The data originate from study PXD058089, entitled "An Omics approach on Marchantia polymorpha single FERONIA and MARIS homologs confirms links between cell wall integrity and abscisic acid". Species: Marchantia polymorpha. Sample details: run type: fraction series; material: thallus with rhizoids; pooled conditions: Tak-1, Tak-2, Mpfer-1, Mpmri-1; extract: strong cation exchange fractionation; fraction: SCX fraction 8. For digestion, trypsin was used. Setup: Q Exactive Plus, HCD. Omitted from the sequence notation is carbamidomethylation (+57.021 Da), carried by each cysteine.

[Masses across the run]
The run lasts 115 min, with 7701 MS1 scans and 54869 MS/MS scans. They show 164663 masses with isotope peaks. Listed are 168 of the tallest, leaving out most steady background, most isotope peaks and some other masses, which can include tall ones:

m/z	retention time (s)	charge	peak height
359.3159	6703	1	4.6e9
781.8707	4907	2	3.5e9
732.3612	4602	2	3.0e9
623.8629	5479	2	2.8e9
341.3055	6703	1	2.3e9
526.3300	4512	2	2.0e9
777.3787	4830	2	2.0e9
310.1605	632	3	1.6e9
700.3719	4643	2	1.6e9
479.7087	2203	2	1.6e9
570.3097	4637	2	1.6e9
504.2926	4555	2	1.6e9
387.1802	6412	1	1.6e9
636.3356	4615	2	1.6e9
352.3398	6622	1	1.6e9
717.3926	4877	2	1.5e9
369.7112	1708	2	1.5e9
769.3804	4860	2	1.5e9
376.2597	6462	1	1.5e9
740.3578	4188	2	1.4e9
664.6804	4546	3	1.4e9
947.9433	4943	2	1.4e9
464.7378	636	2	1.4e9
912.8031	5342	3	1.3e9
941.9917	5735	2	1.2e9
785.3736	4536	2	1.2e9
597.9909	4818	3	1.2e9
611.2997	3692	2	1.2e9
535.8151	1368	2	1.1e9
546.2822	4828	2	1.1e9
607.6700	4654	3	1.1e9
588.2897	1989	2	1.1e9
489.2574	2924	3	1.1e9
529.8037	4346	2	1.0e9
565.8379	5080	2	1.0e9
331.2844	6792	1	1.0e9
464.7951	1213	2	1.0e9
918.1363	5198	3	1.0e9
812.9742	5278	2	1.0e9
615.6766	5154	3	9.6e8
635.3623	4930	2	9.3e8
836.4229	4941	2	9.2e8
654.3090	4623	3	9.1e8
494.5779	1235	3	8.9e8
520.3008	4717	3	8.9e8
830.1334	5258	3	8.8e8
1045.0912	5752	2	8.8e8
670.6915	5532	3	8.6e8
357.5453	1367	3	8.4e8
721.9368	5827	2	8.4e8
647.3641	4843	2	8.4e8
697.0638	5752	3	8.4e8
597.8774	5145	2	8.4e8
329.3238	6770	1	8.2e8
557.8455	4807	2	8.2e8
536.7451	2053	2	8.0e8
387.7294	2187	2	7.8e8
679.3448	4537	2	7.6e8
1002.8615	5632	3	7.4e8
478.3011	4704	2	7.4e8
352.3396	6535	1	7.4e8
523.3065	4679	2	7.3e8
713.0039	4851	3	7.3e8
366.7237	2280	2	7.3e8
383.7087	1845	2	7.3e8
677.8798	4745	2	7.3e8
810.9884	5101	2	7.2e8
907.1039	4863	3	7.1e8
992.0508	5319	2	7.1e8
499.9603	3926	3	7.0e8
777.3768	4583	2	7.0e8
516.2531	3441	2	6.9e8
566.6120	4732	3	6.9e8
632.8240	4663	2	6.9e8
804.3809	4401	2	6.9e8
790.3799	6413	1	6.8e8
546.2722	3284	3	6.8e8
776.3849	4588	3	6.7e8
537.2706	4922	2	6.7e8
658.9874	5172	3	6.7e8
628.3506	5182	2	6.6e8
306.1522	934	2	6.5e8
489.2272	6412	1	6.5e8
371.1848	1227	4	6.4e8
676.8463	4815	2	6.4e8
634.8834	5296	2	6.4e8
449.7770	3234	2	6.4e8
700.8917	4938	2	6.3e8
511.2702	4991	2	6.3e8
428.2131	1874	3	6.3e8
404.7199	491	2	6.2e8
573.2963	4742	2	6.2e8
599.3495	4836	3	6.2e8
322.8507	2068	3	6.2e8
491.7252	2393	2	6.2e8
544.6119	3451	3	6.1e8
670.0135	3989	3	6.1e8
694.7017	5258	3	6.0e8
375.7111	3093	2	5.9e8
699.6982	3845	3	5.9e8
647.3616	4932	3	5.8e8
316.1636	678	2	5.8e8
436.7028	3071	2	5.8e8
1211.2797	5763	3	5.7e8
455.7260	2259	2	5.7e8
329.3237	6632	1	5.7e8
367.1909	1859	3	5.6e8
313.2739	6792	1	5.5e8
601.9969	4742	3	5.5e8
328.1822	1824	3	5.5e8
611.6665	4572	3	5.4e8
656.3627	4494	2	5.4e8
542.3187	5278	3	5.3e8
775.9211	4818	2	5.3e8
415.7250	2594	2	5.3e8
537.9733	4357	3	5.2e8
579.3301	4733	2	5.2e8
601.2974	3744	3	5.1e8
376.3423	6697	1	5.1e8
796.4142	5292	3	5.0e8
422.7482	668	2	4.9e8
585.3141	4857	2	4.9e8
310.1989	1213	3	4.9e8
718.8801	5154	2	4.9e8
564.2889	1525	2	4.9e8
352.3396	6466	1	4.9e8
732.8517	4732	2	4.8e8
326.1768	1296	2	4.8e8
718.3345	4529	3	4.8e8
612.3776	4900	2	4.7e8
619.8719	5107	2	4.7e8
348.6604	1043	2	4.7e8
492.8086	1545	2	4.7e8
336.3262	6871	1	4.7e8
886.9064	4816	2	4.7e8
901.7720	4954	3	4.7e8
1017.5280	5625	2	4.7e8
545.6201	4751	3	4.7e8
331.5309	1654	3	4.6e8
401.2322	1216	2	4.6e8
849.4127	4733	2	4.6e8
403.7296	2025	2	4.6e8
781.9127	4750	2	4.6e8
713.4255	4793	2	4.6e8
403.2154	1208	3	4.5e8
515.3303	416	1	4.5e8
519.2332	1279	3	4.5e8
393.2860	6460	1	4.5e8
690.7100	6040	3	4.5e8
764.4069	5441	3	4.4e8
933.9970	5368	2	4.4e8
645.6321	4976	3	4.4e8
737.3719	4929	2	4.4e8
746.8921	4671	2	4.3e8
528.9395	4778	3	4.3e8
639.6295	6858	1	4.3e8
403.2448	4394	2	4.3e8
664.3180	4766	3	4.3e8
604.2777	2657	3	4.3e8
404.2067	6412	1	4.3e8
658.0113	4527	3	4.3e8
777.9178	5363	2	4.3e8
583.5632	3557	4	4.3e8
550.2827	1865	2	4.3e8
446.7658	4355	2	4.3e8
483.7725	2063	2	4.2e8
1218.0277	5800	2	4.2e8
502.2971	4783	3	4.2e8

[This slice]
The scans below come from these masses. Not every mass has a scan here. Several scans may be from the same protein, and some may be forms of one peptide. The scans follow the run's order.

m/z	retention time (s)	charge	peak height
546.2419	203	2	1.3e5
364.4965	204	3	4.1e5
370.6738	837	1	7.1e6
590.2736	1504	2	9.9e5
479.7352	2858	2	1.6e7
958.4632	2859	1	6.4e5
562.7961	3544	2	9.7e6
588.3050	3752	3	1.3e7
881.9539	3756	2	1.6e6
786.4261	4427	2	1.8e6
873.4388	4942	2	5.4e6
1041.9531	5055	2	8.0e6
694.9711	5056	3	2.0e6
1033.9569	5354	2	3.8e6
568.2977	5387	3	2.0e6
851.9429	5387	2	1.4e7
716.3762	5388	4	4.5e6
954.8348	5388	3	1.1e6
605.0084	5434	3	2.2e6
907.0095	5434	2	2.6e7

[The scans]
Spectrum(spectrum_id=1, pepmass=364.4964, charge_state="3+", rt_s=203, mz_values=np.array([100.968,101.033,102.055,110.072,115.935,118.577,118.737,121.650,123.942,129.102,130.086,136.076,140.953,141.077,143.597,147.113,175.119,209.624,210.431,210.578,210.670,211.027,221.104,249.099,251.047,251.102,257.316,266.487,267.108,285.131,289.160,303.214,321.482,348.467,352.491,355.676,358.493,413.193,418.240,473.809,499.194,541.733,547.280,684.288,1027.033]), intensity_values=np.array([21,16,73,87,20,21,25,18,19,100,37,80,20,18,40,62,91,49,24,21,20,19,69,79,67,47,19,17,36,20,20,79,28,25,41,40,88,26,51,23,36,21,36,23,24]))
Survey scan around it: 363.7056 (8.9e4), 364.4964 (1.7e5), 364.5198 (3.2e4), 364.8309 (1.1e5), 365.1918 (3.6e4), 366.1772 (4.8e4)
Ion assignments: 175.119: y1, 303.214: y2, 418.240: y3, 209.624: y3^2, 547.280: y4, 355.676: y5^2, 413.193: y6^2, 321.482: y7^3, 267.108: b2, 143.597: y2-NH3^2, 249.099: b2-H2O, 102.055: a1, 358.493: precursor-H2O^3, 110.072: imm H, 136.076: imm Y
ID: EHDYEDKR
Chance of being right: 0.99
Competing matches: -
From: rRNA adenine N(6)-methyltransferase (AXG93_3491s1110, A0A176VN13)

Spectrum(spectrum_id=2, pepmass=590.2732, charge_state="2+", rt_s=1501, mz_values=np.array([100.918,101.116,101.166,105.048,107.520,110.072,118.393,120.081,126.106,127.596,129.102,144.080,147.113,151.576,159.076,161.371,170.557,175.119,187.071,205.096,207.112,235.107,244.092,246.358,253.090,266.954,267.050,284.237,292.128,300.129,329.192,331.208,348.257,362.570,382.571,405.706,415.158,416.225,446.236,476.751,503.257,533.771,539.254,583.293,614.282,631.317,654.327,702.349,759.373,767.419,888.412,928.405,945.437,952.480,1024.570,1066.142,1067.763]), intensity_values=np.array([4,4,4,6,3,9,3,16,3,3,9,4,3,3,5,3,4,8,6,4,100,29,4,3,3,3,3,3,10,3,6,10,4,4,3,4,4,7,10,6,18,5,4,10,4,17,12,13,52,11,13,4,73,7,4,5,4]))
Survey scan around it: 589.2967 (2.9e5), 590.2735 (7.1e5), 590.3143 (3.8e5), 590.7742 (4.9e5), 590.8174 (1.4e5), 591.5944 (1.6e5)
Ion assignments: 175.119: y1, 329.192: y3, 416.225: y4, 503.257: y5, 631.317: y6, 702.349: y7, 759.373: y8, 888.412: y9, 945.437: y10, 235.107: b2, 292.128: b3, 614.282: y6-NH3, 928.405: y10-NH3, 207.112: a2, 159.076: internal-GE-CO, 187.071: internal-GE, 205.096: internal-FG, 244.092: internal-GEG, 120.081: imm F
ID: SFGEGAQSSGPR
Chance of being right: 0.99
Competing matches: -
From: J domain-containing protein (AXG93_1550s1170, A0A176WRH1)

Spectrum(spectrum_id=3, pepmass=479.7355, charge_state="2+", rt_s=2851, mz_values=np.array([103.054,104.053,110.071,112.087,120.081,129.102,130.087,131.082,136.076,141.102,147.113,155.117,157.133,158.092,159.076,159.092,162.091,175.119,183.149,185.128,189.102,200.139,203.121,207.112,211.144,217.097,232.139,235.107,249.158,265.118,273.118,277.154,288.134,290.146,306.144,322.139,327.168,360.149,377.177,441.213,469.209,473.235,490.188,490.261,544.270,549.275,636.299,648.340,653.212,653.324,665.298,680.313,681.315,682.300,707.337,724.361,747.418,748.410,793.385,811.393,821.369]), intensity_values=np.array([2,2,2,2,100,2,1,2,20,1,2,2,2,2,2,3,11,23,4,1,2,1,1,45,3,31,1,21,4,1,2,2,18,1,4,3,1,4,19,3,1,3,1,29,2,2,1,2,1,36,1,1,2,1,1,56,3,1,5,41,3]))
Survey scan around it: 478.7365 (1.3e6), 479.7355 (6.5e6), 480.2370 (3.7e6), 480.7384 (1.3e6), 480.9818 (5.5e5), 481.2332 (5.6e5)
Ion assignments: 175.119: y1, 290.146: y2, 377.177: y3, 490.261: y4, 653.324: y5, 327.168: y5^2, 724.361: y6, 811.393: y7, 235.107: b2, 306.144: b3, 469.209: b4, 158.092: y1-NH3, 273.118: y2-NH3, 360.149: y3-NH3, 473.235: y4-NH3, 636.299: y5-NH3, 707.337: y6-NH3, 793.385: y7-H2O, 217.097: b2-H2O, 288.134: b3-H2O, 207.112: a2, 441.213: a4, 131.082: internal-SA-CO, 159.076: internal-SA, 249.158: internal-YL-CO, 277.154: internal-YL, 322.139: internal-SAY, 112.087: imm R-NH3, 120.081: imm F, 136.076: imm Y
ID: FSAYLSDR
Chance of being right: 0.99
Competing matches: -
From: Aminopeptidase (MARPO_0015s0138, A0A2R6XGU4)

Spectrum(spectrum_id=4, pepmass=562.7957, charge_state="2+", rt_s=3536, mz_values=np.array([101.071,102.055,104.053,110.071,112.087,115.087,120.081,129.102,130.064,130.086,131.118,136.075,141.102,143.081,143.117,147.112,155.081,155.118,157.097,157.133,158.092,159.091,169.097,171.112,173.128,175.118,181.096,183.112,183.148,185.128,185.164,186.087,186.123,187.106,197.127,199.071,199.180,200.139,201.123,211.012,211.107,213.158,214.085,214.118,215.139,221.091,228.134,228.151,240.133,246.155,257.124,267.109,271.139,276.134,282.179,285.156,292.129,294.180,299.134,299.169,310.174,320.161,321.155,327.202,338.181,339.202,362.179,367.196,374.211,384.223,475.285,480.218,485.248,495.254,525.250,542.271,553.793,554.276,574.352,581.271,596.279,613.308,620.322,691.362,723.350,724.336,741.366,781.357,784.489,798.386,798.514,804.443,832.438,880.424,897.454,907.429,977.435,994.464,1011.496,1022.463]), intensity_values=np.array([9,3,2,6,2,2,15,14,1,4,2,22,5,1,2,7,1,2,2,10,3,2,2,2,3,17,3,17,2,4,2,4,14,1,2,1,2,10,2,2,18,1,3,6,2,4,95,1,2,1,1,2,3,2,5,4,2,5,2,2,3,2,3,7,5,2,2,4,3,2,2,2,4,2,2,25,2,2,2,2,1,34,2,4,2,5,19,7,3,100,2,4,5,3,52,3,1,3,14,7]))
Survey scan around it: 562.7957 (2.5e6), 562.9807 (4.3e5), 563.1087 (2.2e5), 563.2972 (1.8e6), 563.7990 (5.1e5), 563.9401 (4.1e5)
Ion assignments: 175.118: y1, 338.181: y2, 485.248: y3, 542.271: y4, 613.308: y5, 741.366: y6, 798.386: y7, 897.454: y8, 1011.496: y9, 228.134: b2, 327.202: b3, 384.223: b4, 158.092: y1-NH3, 321.155: y2-NH3, 596.279: y5-NH3, 724.336: y6-NH3, 781.357: y7-NH3, 880.424: y8-NH3, 994.464: y9-NH3, 211.107: b2-NH3, 310.174: b3-NH3, 367.196: b4-NH3, 495.254: b5-NH3, 200.139: a2, 553.793: precursor-H2O^2, 554.276: precursor-NH3^2, 129.102: internal-VG-CO, 157.097: internal-VG, 186.087: internal-GQ, 186.123: internal-NV-CO, 214.118: internal-NV, 257.124: internal-GQA, 271.139: internal-NVG, 276.134: internal-AGF, 285.156: internal-VGQ, 101.071: imm Q, 112.087: imm R-NH3, 120.081: imm F, 136.075: imm Y
ID: LNVGQAGFYR
Chance of being right: 0.99
Competing matches: -
From: Aminopeptidase (MARPO_0015s0138, A0A2R6XGU4)

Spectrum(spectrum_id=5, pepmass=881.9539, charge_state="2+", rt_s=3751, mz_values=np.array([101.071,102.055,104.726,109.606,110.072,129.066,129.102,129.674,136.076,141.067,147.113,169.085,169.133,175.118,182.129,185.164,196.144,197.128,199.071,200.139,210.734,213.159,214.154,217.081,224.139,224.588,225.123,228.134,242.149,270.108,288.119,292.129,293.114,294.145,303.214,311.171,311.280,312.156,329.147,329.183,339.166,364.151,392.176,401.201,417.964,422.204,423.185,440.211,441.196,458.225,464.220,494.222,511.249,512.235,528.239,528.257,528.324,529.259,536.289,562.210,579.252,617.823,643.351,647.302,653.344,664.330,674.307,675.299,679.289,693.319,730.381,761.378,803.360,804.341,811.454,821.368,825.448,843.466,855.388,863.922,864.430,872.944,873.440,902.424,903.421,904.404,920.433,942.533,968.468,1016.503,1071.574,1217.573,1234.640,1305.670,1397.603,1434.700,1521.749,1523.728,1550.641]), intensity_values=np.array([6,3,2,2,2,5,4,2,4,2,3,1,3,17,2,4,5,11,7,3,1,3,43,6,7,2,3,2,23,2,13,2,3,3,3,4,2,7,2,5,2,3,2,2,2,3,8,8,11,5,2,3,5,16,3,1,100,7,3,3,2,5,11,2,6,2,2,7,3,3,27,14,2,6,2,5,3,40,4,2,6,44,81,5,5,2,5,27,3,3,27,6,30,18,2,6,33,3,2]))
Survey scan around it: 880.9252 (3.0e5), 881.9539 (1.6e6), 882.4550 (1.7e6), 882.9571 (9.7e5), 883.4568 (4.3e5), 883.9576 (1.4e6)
Ion assignments: 175.118: y1, 303.214: y2, 528.324: y4, 643.351: y5, 730.381: y6, 843.466: y7, 942.533: y8, 1071.574: y9, 536.289: y9^2, 1234.640: y10, 617.823: y10^2, 1305.670: y11, 653.344: y11^2, 1521.749: y13, 761.378: y13^2, 242.149: b2, 329.183: b3, 458.225: b4, 529.259: b5, 821.368: b7, 920.433: b8, 825.448: y7-H2O, 224.139: b2-H2O, 225.123: b2-NH3, 311.171: b3-H2O, 312.156: b3-NH3, 440.211: b4-H2O, 441.196: b4-NH3, 511.249: b5-H2O, 512.235: b5-NH3, 674.307: b6-H2O, 675.299: b6-NH3, 803.360: b7-H2O, 804.341: b7-NH3, 902.424: b8-H2O, 1217.573: b11-H2O, 101.071: a1, 214.154: a2, 872.944: precursor-H2O^2, 873.440: precursor-NH3^2, 185.164: internal-VL-CO, 199.071: internal-SE-H2O, 213.159: internal-VL, 217.081: internal-SE, 270.108: internal-SEA-H2O, 288.119: internal-SEA, 293.114: internal-YE, 364.151: internal-EAY, 401.201: internal-ISEA, 102.055: imm E, 136.076: imm Y, 903.421: b8-H2O isotope
ID: QISEAYEVLSDPQKR
Chance of being right: 0.99
Competing matches: -
From: J domain-containing protein (AXG93_1550s1170, A0A176WRH1)

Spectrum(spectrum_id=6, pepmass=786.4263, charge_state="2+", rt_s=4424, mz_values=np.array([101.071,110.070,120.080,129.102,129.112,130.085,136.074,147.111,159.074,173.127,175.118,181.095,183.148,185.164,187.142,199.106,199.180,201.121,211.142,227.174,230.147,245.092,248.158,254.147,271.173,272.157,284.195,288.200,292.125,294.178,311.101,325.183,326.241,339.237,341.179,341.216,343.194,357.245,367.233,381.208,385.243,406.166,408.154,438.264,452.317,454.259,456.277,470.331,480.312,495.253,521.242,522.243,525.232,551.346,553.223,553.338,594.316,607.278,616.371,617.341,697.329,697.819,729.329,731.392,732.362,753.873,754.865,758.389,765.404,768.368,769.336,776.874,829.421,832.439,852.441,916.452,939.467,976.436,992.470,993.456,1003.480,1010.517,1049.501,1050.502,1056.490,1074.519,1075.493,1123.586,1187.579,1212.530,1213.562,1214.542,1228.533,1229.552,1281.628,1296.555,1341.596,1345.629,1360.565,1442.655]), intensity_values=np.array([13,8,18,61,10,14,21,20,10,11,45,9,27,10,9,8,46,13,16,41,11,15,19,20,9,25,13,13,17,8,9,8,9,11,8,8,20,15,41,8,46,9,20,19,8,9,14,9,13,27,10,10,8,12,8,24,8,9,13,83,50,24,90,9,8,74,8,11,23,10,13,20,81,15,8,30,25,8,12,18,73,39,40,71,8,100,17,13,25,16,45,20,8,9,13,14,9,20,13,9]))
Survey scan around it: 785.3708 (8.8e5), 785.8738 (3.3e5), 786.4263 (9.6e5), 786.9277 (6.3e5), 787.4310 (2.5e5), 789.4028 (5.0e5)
Ion assignments: 175.118: y1, 617.341: y5, 732.362: y6, 829.421: y7, 916.452: y8, 1003.480: y9, 1074.519: y10, 227.174: b2, 284.195: b3, 385.243: b4, 1010.517: y10-CH4SO, 367.233: b4-H2O, 480.312: b5-H2O, 199.180: a2, 254.147: internal-LGT-H2O, 272.157: internal-LGT, 343.194: internal-GTIA, 129.112: imm R
ID: ILGTIASSPDPVM[+15.9949]VR
Chance of being right: 0.99
Competing matches: -
From: Aminopeptidase (MARPO_0015s0138, A0A2R6XGU4)

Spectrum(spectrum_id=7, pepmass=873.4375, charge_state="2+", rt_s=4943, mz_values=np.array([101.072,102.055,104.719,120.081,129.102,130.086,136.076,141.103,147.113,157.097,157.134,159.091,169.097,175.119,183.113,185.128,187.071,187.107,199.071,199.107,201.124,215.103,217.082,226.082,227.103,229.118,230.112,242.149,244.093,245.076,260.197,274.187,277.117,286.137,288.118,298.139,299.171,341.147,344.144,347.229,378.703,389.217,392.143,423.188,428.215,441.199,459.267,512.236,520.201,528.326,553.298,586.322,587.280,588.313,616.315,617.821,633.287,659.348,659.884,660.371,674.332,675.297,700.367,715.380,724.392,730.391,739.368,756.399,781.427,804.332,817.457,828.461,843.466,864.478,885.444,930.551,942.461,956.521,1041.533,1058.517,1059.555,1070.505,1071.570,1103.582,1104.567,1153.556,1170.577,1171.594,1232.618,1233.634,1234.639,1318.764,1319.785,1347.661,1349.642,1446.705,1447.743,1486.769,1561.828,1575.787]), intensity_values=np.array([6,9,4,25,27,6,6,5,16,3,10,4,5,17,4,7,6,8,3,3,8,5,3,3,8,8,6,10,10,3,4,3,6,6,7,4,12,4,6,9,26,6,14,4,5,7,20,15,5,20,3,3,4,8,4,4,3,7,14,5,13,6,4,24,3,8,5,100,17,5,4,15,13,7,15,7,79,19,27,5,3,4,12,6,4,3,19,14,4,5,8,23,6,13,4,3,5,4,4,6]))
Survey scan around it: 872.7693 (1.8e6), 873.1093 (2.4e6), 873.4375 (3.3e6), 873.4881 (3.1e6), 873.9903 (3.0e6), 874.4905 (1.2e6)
Compared with scan 5, this peptide measures about 17.03 Da lighter. Recurring here: that scan's y1, y4, y6, y7, y9, y10 and y10^2. Shifted by that mass: that scan's b4 to 441.199, b5 to 512.236, b7 to 804.332.
Ion assignments: 175.119: y1, 528.326: y4, 730.391: y6, 843.466: y7, 1071.570: y9, 1234.639: y10, 617.821: y10^2, 441.199: b4, 512.236: b5, 675.297: b6, 804.332: b7, 423.188: b4-H2O, 101.072: imm Q, 102.055: imm E, 136.076: imm Y
ID: [-17.0265]-QISEAYEVLSDPQKR
Chance of being right: 0.90
Competing matches: -
From: J domain-containing protein (AXG93_1550s1170, A0A176WRH1)

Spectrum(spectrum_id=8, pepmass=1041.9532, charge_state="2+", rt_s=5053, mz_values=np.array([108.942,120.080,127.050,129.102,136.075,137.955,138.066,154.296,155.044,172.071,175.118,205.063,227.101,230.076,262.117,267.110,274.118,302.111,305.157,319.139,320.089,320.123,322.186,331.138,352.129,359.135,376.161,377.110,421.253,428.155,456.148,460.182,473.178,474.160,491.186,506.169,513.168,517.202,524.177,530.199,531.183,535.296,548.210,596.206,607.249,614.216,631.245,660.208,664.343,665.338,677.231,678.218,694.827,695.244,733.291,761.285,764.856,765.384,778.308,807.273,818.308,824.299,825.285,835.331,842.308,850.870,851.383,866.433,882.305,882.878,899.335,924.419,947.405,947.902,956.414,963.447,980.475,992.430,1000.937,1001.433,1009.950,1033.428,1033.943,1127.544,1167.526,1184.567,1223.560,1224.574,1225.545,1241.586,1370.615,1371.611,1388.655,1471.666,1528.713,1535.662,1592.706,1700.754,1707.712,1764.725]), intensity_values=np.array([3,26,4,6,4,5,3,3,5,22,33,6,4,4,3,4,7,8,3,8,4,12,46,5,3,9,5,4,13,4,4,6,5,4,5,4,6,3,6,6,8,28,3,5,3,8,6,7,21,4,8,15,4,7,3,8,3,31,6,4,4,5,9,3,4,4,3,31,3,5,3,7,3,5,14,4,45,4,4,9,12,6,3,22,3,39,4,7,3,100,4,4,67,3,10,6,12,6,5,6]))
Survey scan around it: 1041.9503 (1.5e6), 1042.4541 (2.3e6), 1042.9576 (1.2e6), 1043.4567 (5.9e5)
Ion assignments: 175.118: y1, 322.186: y2, 421.253: y3, 535.296: y4, 664.343: y5, 765.384: y6, 866.433: y7, 980.475: y8, 1127.544: y9, 1184.567: y10, 1241.586: y11, 1388.655: y12, 694.827: y12^2, 1592.706: y14, 882.878: y16^2, 956.414: y17^2, 172.071: b2, 319.139: b3, 376.161: b4, 491.186: b5, 548.210: b6, 695.244: b7, 842.308: b8, 899.335: b9, 305.157: y2-NH3, 963.447: y8-NH3, 1167.526: y10-NH3, 1223.560: y11-H2O, 1224.574: y11-NH3, 1371.611: y12-NH3, 1528.713: y14-CH4SO, 1700.754: y16-CH4SO, 924.419: y17-CH4SO^2, 947.405: y17-H2O^2, 947.902: y17-NH3^2, 155.044: b2-NH3, 302.111: b3-NH3, 359.135: b4-NH3, 473.178: b5-H2O, 474.160: b5-NH3, 530.199: b6-H2O, 531.183: b6-NH3, 631.245: b7-CH4SO, 677.231: b7-H2O, 678.218: b7-NH3, 778.308: b8-CH4SO, 824.299: b8-H2O, 825.285: b8-NH3, 835.331: b9-CH4SO, 882.305: b9-NH3, 1009.950: precursor-CH4SO^2, 1033.428: precursor-NH3^2, 205.063: internal-GM[+15.9949], 230.076: internal-GDG, 262.117: internal-NF, 320.089: internal-DGM[+15.9949], 320.123: internal-FGD, 352.129: internal-GM[+15.9949]F, 377.110: internal-GDGM[+15.9949], 120.080: imm F
ID: GNFGDGM[+15.9949]FGGFNTTENVFR
Chance of being right: 0.99
Competing matches: -
From: J domain-containing protein (AXG93_1550s1170, A0A176WRH1)

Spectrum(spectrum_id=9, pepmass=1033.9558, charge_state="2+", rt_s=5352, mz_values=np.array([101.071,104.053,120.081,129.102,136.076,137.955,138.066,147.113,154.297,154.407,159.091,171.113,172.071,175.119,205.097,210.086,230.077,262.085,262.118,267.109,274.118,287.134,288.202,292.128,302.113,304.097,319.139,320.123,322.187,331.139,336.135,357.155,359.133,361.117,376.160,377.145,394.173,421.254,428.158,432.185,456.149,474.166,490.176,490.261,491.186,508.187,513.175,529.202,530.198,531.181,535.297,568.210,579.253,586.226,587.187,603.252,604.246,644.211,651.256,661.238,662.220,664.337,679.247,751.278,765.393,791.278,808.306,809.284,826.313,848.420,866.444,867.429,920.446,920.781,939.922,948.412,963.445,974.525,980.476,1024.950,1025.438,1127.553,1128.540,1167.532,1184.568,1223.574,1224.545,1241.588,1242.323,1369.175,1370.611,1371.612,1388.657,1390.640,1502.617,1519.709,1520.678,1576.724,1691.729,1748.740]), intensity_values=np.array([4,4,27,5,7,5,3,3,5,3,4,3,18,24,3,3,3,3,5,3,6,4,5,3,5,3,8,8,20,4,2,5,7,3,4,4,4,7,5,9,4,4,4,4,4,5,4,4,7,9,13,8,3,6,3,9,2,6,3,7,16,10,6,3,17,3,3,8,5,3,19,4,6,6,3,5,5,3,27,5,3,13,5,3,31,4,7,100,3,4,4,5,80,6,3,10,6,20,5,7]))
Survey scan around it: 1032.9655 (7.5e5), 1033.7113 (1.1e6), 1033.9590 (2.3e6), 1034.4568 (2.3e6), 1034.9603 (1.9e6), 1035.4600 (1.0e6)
Compared with scan 8, the neutral mass is about 15.99 Da lighter. Recurring here: scan 8's y5, y6, y7, y8, y9, y10, y11 and y12. Moved by the same mass, divided by the ion's charge: scan 8's b7 to 679.247, b8 to 826.313, y14 to 1576.724, y17^2 to 948.412.
Ion assignments: 175.119: y1, 322.187: y2, 421.254: y3, 535.297: y4, 664.337: y5, 765.393: y6, 866.444: y7, 980.476: y8, 1127.553: y9, 1184.568: y10, 1241.588: y11, 1388.657: y12, 1519.709: y13, 1576.724: y14, 1691.729: y15, 1748.740: y16, 948.412: y17^2, 172.071: b2, 319.139: b3, 376.160: b4, 491.186: b5, 679.247: b7, 826.313: b8, 848.420: y7-H2O, 963.445: y8-NH3, 1167.532: y10-NH3, 1223.574: y11-H2O, 1224.545: y11-NH3, 1371.612: y12-NH3, 302.113: b3-NH3, 359.133: b4-NH3, 474.166: b5-NH3, 530.198: b6-H2O, 531.181: b6-NH3, 661.238: b7-H2O, 662.220: b7-NH3, 808.306: b8-H2O, 809.284: b8-NH3, 651.256: a7, 1024.950: precursor-H2O^2, 1025.438: precursor-NH3^2, 205.097: internal-FG, 230.077: internal-GDG, 262.118: internal-NF, 304.097: internal-DGM, 320.123: internal-FGD, 336.135: internal-GMF, 361.117: internal-GDGM, 377.145: internal-FGDG, 104.053: imm M, 120.081: imm F
ID: GNFGDGMFGGFNTTENVFR
Chance of being right: 0.99
Competing matches: -
From: J domain-containing protein (AXG93_1550s1170, A0A176WRH1)

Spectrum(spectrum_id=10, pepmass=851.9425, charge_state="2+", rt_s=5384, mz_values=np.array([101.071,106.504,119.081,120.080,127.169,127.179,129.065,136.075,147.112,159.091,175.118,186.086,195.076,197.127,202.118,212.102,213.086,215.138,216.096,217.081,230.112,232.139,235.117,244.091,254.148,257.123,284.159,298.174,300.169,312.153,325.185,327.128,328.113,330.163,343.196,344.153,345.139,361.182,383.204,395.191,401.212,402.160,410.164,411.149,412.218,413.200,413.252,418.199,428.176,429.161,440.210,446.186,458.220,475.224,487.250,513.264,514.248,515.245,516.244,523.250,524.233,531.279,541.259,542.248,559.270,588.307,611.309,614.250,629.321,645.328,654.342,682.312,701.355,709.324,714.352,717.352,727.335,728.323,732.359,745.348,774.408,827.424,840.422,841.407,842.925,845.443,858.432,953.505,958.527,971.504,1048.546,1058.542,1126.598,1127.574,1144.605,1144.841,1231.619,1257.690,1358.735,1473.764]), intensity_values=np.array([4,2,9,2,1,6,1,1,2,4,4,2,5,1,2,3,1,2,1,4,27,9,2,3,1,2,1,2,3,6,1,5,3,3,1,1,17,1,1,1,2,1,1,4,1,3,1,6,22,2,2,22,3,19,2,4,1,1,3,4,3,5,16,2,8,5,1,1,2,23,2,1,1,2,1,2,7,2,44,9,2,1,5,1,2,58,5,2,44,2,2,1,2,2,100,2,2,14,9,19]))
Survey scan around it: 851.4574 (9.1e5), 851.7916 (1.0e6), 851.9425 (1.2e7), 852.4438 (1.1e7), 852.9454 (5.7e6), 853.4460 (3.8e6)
Ion assignments: 175.118: y1, 232.139: y2, 361.182: y3, 418.199: y4, 475.224: y5, 588.307: y6, 645.328: y7, 732.359: y8, 845.443: y9, 958.527: y10, 1144.605: y11, 1257.690: y12, 1358.735: y13, 1473.764: y14, 230.112: b2, 345.139: b3, 446.186: b4, 559.270: b5, 745.348: b6, 858.432: b7, 1058.542: b9, 344.153: y3-NH3, 714.352: y8-H2O, 1126.598: y11-H2O, 1127.574: y11-NH3, 212.102: b2-H2O, 213.086: b2-NH3, 327.128: b3-H2O, 328.113: b3-NH3, 428.176: b4-H2O, 429.161: b4-NH3, 541.259: b5-H2O, 542.248: b5-NH3, 727.335: b6-H2O, 728.323: b6-NH3, 840.422: b7-H2O, 841.407: b7-NH3, 953.505: b8-H2O, 202.118: a2, 717.352: a6, 842.925: precursor-H2O^2, 197.127: internal-TI-H2O, 215.138: internal-TI, 216.096: internal-QD-CO, 217.081: internal-DT, 244.091: internal-QD, 300.169: internal-IW, 312.153: internal-DTI-H2O, 330.163: internal-DTI, 413.252: internal-IWI, 458.220: internal-QDTI, 516.244: internal-DTIW, 101.071: imm Q, 159.091: imm W
ID: TQDTIWILSGIGGEGR
Chance of being right: 0.99
Competing matches: -
From: Aminopeptidase (MARPO_0015s0138, A0A2R6XGU4)

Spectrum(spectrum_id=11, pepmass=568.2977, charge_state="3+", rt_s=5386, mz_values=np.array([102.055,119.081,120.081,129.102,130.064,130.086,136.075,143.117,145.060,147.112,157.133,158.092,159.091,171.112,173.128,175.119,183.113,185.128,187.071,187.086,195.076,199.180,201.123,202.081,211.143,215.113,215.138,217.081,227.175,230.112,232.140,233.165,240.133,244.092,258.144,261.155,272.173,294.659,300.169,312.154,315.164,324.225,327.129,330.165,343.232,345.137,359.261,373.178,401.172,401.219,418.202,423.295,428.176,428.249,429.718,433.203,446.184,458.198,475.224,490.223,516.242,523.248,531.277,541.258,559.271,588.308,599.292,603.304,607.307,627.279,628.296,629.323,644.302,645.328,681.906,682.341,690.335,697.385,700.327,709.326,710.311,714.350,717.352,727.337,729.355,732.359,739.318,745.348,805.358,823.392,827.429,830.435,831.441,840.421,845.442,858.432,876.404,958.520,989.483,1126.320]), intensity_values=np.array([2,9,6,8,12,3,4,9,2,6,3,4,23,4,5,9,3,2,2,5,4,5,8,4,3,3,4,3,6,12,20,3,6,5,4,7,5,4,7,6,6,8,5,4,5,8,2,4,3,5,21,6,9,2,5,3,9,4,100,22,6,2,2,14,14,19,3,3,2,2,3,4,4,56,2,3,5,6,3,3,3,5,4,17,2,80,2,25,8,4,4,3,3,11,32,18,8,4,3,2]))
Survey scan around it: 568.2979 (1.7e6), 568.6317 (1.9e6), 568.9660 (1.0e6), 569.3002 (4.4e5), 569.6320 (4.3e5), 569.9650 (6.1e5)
The same neutral mass as scan 10, at another charge and at about the same time. The peaks in common include scan 10's y2, y4, y5, y6, y7, y8, y9 and y10.
Ion assignments: 175.119: y1, 232.140: y2, 418.202: y4, 475.224: y5, 588.308: y6, 294.659: y6^2, 645.328: y7, 732.359: y8, 845.442: y9, 958.520: y10, 230.112: b2, 345.137: b3, 446.184: b4, 559.271: b5, 745.348: b6, 858.432: b7, 158.092: y1-NH3, 215.113: y2-NH3, 401.172: y4-NH3, 458.198: y5-NH3, 628.296: y7-NH3, 714.350: y8-H2O, 827.429: y9-H2O, 327.129: b3-H2O, 428.176: b4-H2O, 541.258: b5-H2O, 727.337: b6-H2O, 840.421: b7-H2O, 531.277: a5, 717.352: a6, 830.435: a7, 143.117: internal-GI-CO, 145.060: internal-SG, 171.112: internal-GI, 173.128: internal-LS-CO, 183.113: internal-LS-H2O, 187.071: internal-GE, 199.180: internal-IL-CO, 201.123: internal-LS, 215.138: internal-TI, 217.081: internal-DT, 227.175: internal-IL, 240.133: internal-LSG-H2O, 244.092: internal-QD, 258.144: internal-LSG, 272.173: internal-IW-CO, 300.169: internal-IW, 312.154: internal-DTI-H2O, 315.164: internal-SGIG, 330.165: internal-DTI, 401.219: internal-TIW, 516.242: internal-DTIW, 102.055: imm E, 159.091: imm W, 831.441: a7 isotope
ID: TQDTIWILSGIGGEGR
Chance of being right: 0.99
Competing matches: -
From: Aminopeptidase (MARPO_0015s0138, A0A2R6XGU4)

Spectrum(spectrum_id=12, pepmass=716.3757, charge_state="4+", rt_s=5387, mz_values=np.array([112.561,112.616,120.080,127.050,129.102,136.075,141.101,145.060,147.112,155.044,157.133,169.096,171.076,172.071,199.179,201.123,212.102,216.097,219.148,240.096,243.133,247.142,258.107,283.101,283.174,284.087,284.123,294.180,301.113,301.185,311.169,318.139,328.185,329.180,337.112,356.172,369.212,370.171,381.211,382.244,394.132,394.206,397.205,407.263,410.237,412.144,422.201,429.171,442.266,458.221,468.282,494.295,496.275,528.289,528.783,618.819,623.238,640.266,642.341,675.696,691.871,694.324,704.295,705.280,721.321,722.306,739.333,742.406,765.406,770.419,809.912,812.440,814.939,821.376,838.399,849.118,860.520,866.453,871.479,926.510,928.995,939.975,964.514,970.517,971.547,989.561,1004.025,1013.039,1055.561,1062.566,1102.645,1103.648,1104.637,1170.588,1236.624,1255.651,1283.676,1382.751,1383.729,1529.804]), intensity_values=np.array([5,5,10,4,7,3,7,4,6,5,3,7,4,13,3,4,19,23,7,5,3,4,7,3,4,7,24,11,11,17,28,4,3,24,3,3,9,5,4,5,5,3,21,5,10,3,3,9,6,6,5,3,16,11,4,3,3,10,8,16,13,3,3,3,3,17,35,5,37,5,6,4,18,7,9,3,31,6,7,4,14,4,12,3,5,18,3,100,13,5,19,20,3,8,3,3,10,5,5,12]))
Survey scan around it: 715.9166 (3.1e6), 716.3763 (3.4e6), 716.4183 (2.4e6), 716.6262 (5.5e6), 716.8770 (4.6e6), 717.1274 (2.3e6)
Ion assignments: 147.112: y1, 294.180: y2, 407.263: y3, 770.419: y6, 926.510: y7, 1055.561: y8, 1170.588: y9, 1283.676: y10, 642.341: y10^2, 691.871: y11^2, 1529.804: y12, 765.406: y12^2, 814.939: y13^2, 871.479: y14^2, 928.995: y15^2, 964.514: y16^2, 1013.039: y17^2, 675.696: y17^3, 1062.566: y18^2, 172.071: b2, 301.113: b3, 429.171: b4, 640.266: b6, 739.333: b7, 838.399: b8, 129.102: y1-H2O, 155.044: b2-NH3, 283.101: b3-H2O, 284.087: b3-NH3, 412.144: b4-NH3, 623.238: b6-NH3, 721.321: b7-H2O, 722.306: b7-NH3, 821.376: b8-NH3, 141.101: internal-PA-CO, 169.096: internal-PA, 212.102: internal-PN, 219.148: internal-VF-CO, 240.096: internal-EQ-H2O, 243.133: internal-EI, 247.142: internal-VF, 258.107: internal-EQ, 284.123: internal-PAD, 311.169: internal-PNV, 328.185: internal-DLV, 397.205: internal-PADL, 410.237: internal-PNVV, 496.275: internal-PADLV, 120.080: imm F
ID: GNEQPNVVPADLVFVIDERPHEIFK
Chance of being right: 0.99
Competing matches: -
From: J domain-containing protein (AXG93_1550s1170, A0A176WRH1)

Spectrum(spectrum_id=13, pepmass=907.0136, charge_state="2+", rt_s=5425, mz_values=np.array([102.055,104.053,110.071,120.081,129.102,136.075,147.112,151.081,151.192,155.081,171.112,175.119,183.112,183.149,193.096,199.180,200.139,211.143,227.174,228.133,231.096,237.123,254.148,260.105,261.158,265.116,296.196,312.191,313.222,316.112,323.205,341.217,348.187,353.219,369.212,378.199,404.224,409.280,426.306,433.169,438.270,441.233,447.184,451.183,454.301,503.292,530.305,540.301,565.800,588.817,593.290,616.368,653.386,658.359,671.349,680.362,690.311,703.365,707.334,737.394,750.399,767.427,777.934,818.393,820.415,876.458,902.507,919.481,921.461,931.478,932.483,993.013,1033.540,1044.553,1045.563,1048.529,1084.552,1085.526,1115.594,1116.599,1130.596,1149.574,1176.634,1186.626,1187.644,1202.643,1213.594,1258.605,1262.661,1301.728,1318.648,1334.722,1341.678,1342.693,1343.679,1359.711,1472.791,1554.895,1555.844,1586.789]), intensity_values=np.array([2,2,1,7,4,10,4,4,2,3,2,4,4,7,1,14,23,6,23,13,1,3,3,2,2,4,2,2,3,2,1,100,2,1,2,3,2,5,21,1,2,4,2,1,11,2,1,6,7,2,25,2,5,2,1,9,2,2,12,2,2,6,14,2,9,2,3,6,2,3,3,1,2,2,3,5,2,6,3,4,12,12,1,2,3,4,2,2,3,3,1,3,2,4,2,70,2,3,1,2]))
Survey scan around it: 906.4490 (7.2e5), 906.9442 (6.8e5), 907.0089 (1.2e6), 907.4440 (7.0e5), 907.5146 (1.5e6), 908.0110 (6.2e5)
Ion assignments: 147.112: y1, 593.290: y5, 707.334: y6, 820.415: y7, 919.481: y8, 1048.529: y9, 1149.574: y10, 1262.661: y11, 1359.711: y12, 680.362: y12^2, 1472.791: y13, 227.174: b2, 341.217: b3, 454.301: b4, 129.102: y1-H2O, 690.311: y6-NH3, 1342.693: y12-NH3, 671.349: y12-H2O^2, 323.205: b3-H2O, 199.180: a2, 313.222: a3, 426.306: a4, 155.081: internal-PG, 183.149: internal-IP-CO, 200.139: internal-LN-CO, 211.143: internal-IP, 228.133: internal-LN, 231.096: internal-TE, 312.191: internal-PIT, 438.270: internal-LNIP, 441.233: internal-PITE, 447.184: internal-PGYE, 540.301: internal-PITEV, 653.386: internal-PITEVI, 102.055: imm E, 136.075: imm Y
ID: LLNIPITEVINPGYEK
Chance of being right: 0.99
Competing matches: -
From: J domain-containing protein (AXG93_1550s1170, A0A176WRH1)

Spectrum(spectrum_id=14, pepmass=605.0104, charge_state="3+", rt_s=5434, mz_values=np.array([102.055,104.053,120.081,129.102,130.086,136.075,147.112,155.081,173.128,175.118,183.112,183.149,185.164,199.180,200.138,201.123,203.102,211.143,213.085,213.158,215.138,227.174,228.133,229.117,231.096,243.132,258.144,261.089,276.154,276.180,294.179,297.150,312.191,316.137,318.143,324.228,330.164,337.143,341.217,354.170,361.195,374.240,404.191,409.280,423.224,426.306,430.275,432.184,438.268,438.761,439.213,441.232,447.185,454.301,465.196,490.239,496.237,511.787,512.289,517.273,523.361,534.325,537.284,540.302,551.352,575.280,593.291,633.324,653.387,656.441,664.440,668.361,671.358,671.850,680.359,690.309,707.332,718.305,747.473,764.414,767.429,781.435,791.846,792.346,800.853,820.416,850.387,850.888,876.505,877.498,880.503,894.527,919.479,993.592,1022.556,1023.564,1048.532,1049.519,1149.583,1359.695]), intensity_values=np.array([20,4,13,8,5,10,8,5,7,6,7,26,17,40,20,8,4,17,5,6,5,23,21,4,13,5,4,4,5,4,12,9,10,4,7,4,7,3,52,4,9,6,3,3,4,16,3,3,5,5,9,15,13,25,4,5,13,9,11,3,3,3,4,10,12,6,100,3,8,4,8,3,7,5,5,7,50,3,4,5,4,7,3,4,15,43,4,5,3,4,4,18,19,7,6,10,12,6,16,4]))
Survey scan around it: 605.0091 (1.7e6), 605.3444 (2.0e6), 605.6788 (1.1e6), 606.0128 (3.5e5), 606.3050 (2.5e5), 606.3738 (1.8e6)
The same neutral mass as scan 13, at another charge and at about the same time. Shared peaks include that scan's y1, y5, y6, y7, y8, y9, y10 and y12^2.
Ion assignments: 147.112: y1, 276.154: y2, 439.213: y3, 496.237: y4, 593.291: y5, 297.150: y5^2, 707.332: y6, 354.170: y6^2, 820.416: y7, 919.479: y8, 1048.532: y9, 1149.583: y10, 680.359: y12^2, 227.174: b2, 341.217: b3, 454.301: b4, 551.352: b5, 664.440: b6, 894.527: b8, 993.592: b9, 129.102: y1-H2O, 130.086: y1-NH3, 258.144: y2-H2O, 575.280: y5-H2O, 690.309: y6-NH3, 671.358: y12-H2O^2, 671.850: y12-NH3^2, 534.325: b5-NH3, 747.473: b7-H2O, 877.498: b8-NH3, 199.180: a2, 426.306: a4, 523.361: a5, 155.081: internal-PG, 183.149: internal-IP-CO, 185.164: internal-VI-CO, 200.138: internal-LN-CO, 201.123: internal-EV-CO, 203.102: internal-TE-CO, 211.143: internal-IP, 213.085: internal-TE-H2O, 213.158: internal-VI, 215.138: internal-IT, 228.133: internal-LN, 229.117: internal-EV, 231.096: internal-TE, 294.179: internal-PIT-H2O, 312.191: internal-PIT, 318.143: internal-PGY, 324.228: internal-IPI, 330.164: internal-TEV, 432.184: internal-NPGY, 438.268: internal-LNIP, 441.232: internal-PITE, 447.185: internal-PGYE, 540.302: internal-PITEV, 653.387: internal-PITEVI, 102.055: imm E, 136.075: imm Y
ID: LLNIPITEVINPGYEK
Chance of being right: 0.99
Competing matches: -
From: J domain-containing protein (AXG93_1550s1170, A0A176WRH1)

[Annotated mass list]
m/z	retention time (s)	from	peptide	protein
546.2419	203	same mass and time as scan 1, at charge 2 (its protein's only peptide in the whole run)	EHDYEDKR	rRNA adenine N(6)-methyltransferase (A0A176VN13) (rests on one peptide)
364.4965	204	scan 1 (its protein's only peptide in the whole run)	EHDYEDKR	rRNA adenine N(6)-methyltransferase (A0A176VN13) (rests on one peptide)
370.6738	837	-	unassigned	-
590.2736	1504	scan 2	SFGEGAQSSGPR	J domain-containing protein (A0A176WRH1)
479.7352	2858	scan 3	FSAYLSDR	Aminopeptidase (A0A2R6XGU4)
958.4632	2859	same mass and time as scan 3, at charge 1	FSAYLSDR	Aminopeptidase (A0A2R6XGU4)
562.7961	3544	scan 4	LNVGQAGFYR	Aminopeptidase (A0A2R6XGU4)
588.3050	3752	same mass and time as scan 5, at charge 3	QISEAYEVLSDPQKR	J domain-containing protein (A0A176WRH1)
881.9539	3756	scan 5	QISEAYEVLSDPQKR	J domain-containing protein (A0A176WRH1)
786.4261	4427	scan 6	ILGTIASSPDPVM[+15.9949]VR	Aminopeptidase (A0A2R6XGU4)
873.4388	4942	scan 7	[-17.0265]-QISEAYEVLSDPQKR	J domain-containing protein (A0A176WRH1)
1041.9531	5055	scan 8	GNFGDGM[+15.9949]FGGFNTTENVFR	J domain-containing protein (A0A176WRH1)
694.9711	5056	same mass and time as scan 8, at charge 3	GNFGDGM[+15.9949]FGGFNTTENVFR	J domain-containing protein (A0A176WRH1)
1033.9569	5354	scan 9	GNFGDGMFGGFNTTENVFR	J domain-containing protein (A0A176WRH1)
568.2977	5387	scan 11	TQDTIWILSGIGGEGR	Aminopeptidase (A0A2R6XGU4)
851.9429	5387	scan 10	TQDTIWILSGIGGEGR	Aminopeptidase (A0A2R6XGU4)
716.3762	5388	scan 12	GNEQPNVVPADLVFVIDERPHEIFK	J domain-containing protein (A0A176WRH1)
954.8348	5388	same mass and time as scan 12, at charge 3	GNEQPNVVPADLVFVIDERPHEIFK	J domain-containing protein (A0A176WRH1)
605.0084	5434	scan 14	LLNIPITEVINPGYEK	J domain-containing protein (A0A176WRH1)
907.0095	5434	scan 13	LLNIPITEVINPGYEK	J domain-containing protein (A0A176WRH1)

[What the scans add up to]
- Scans 2, 5, 7, 8, 9, 12, 13 and 14: 5 peptides of J domain-containing protein (AXG93_1550s1170, A0A176WRH1). These scans cover residues 258-272, 342-372, 436-460 and 492-507 of its 554 residues.
- Scans 3, 4, 6, 10 and 11: 4 peptides of Aminopeptidase (MARPO_0015s0138, A0A2R6XGU4). These scans cover residues 583-592, 733-740, 788-802 and 815-830 of its 925 residues.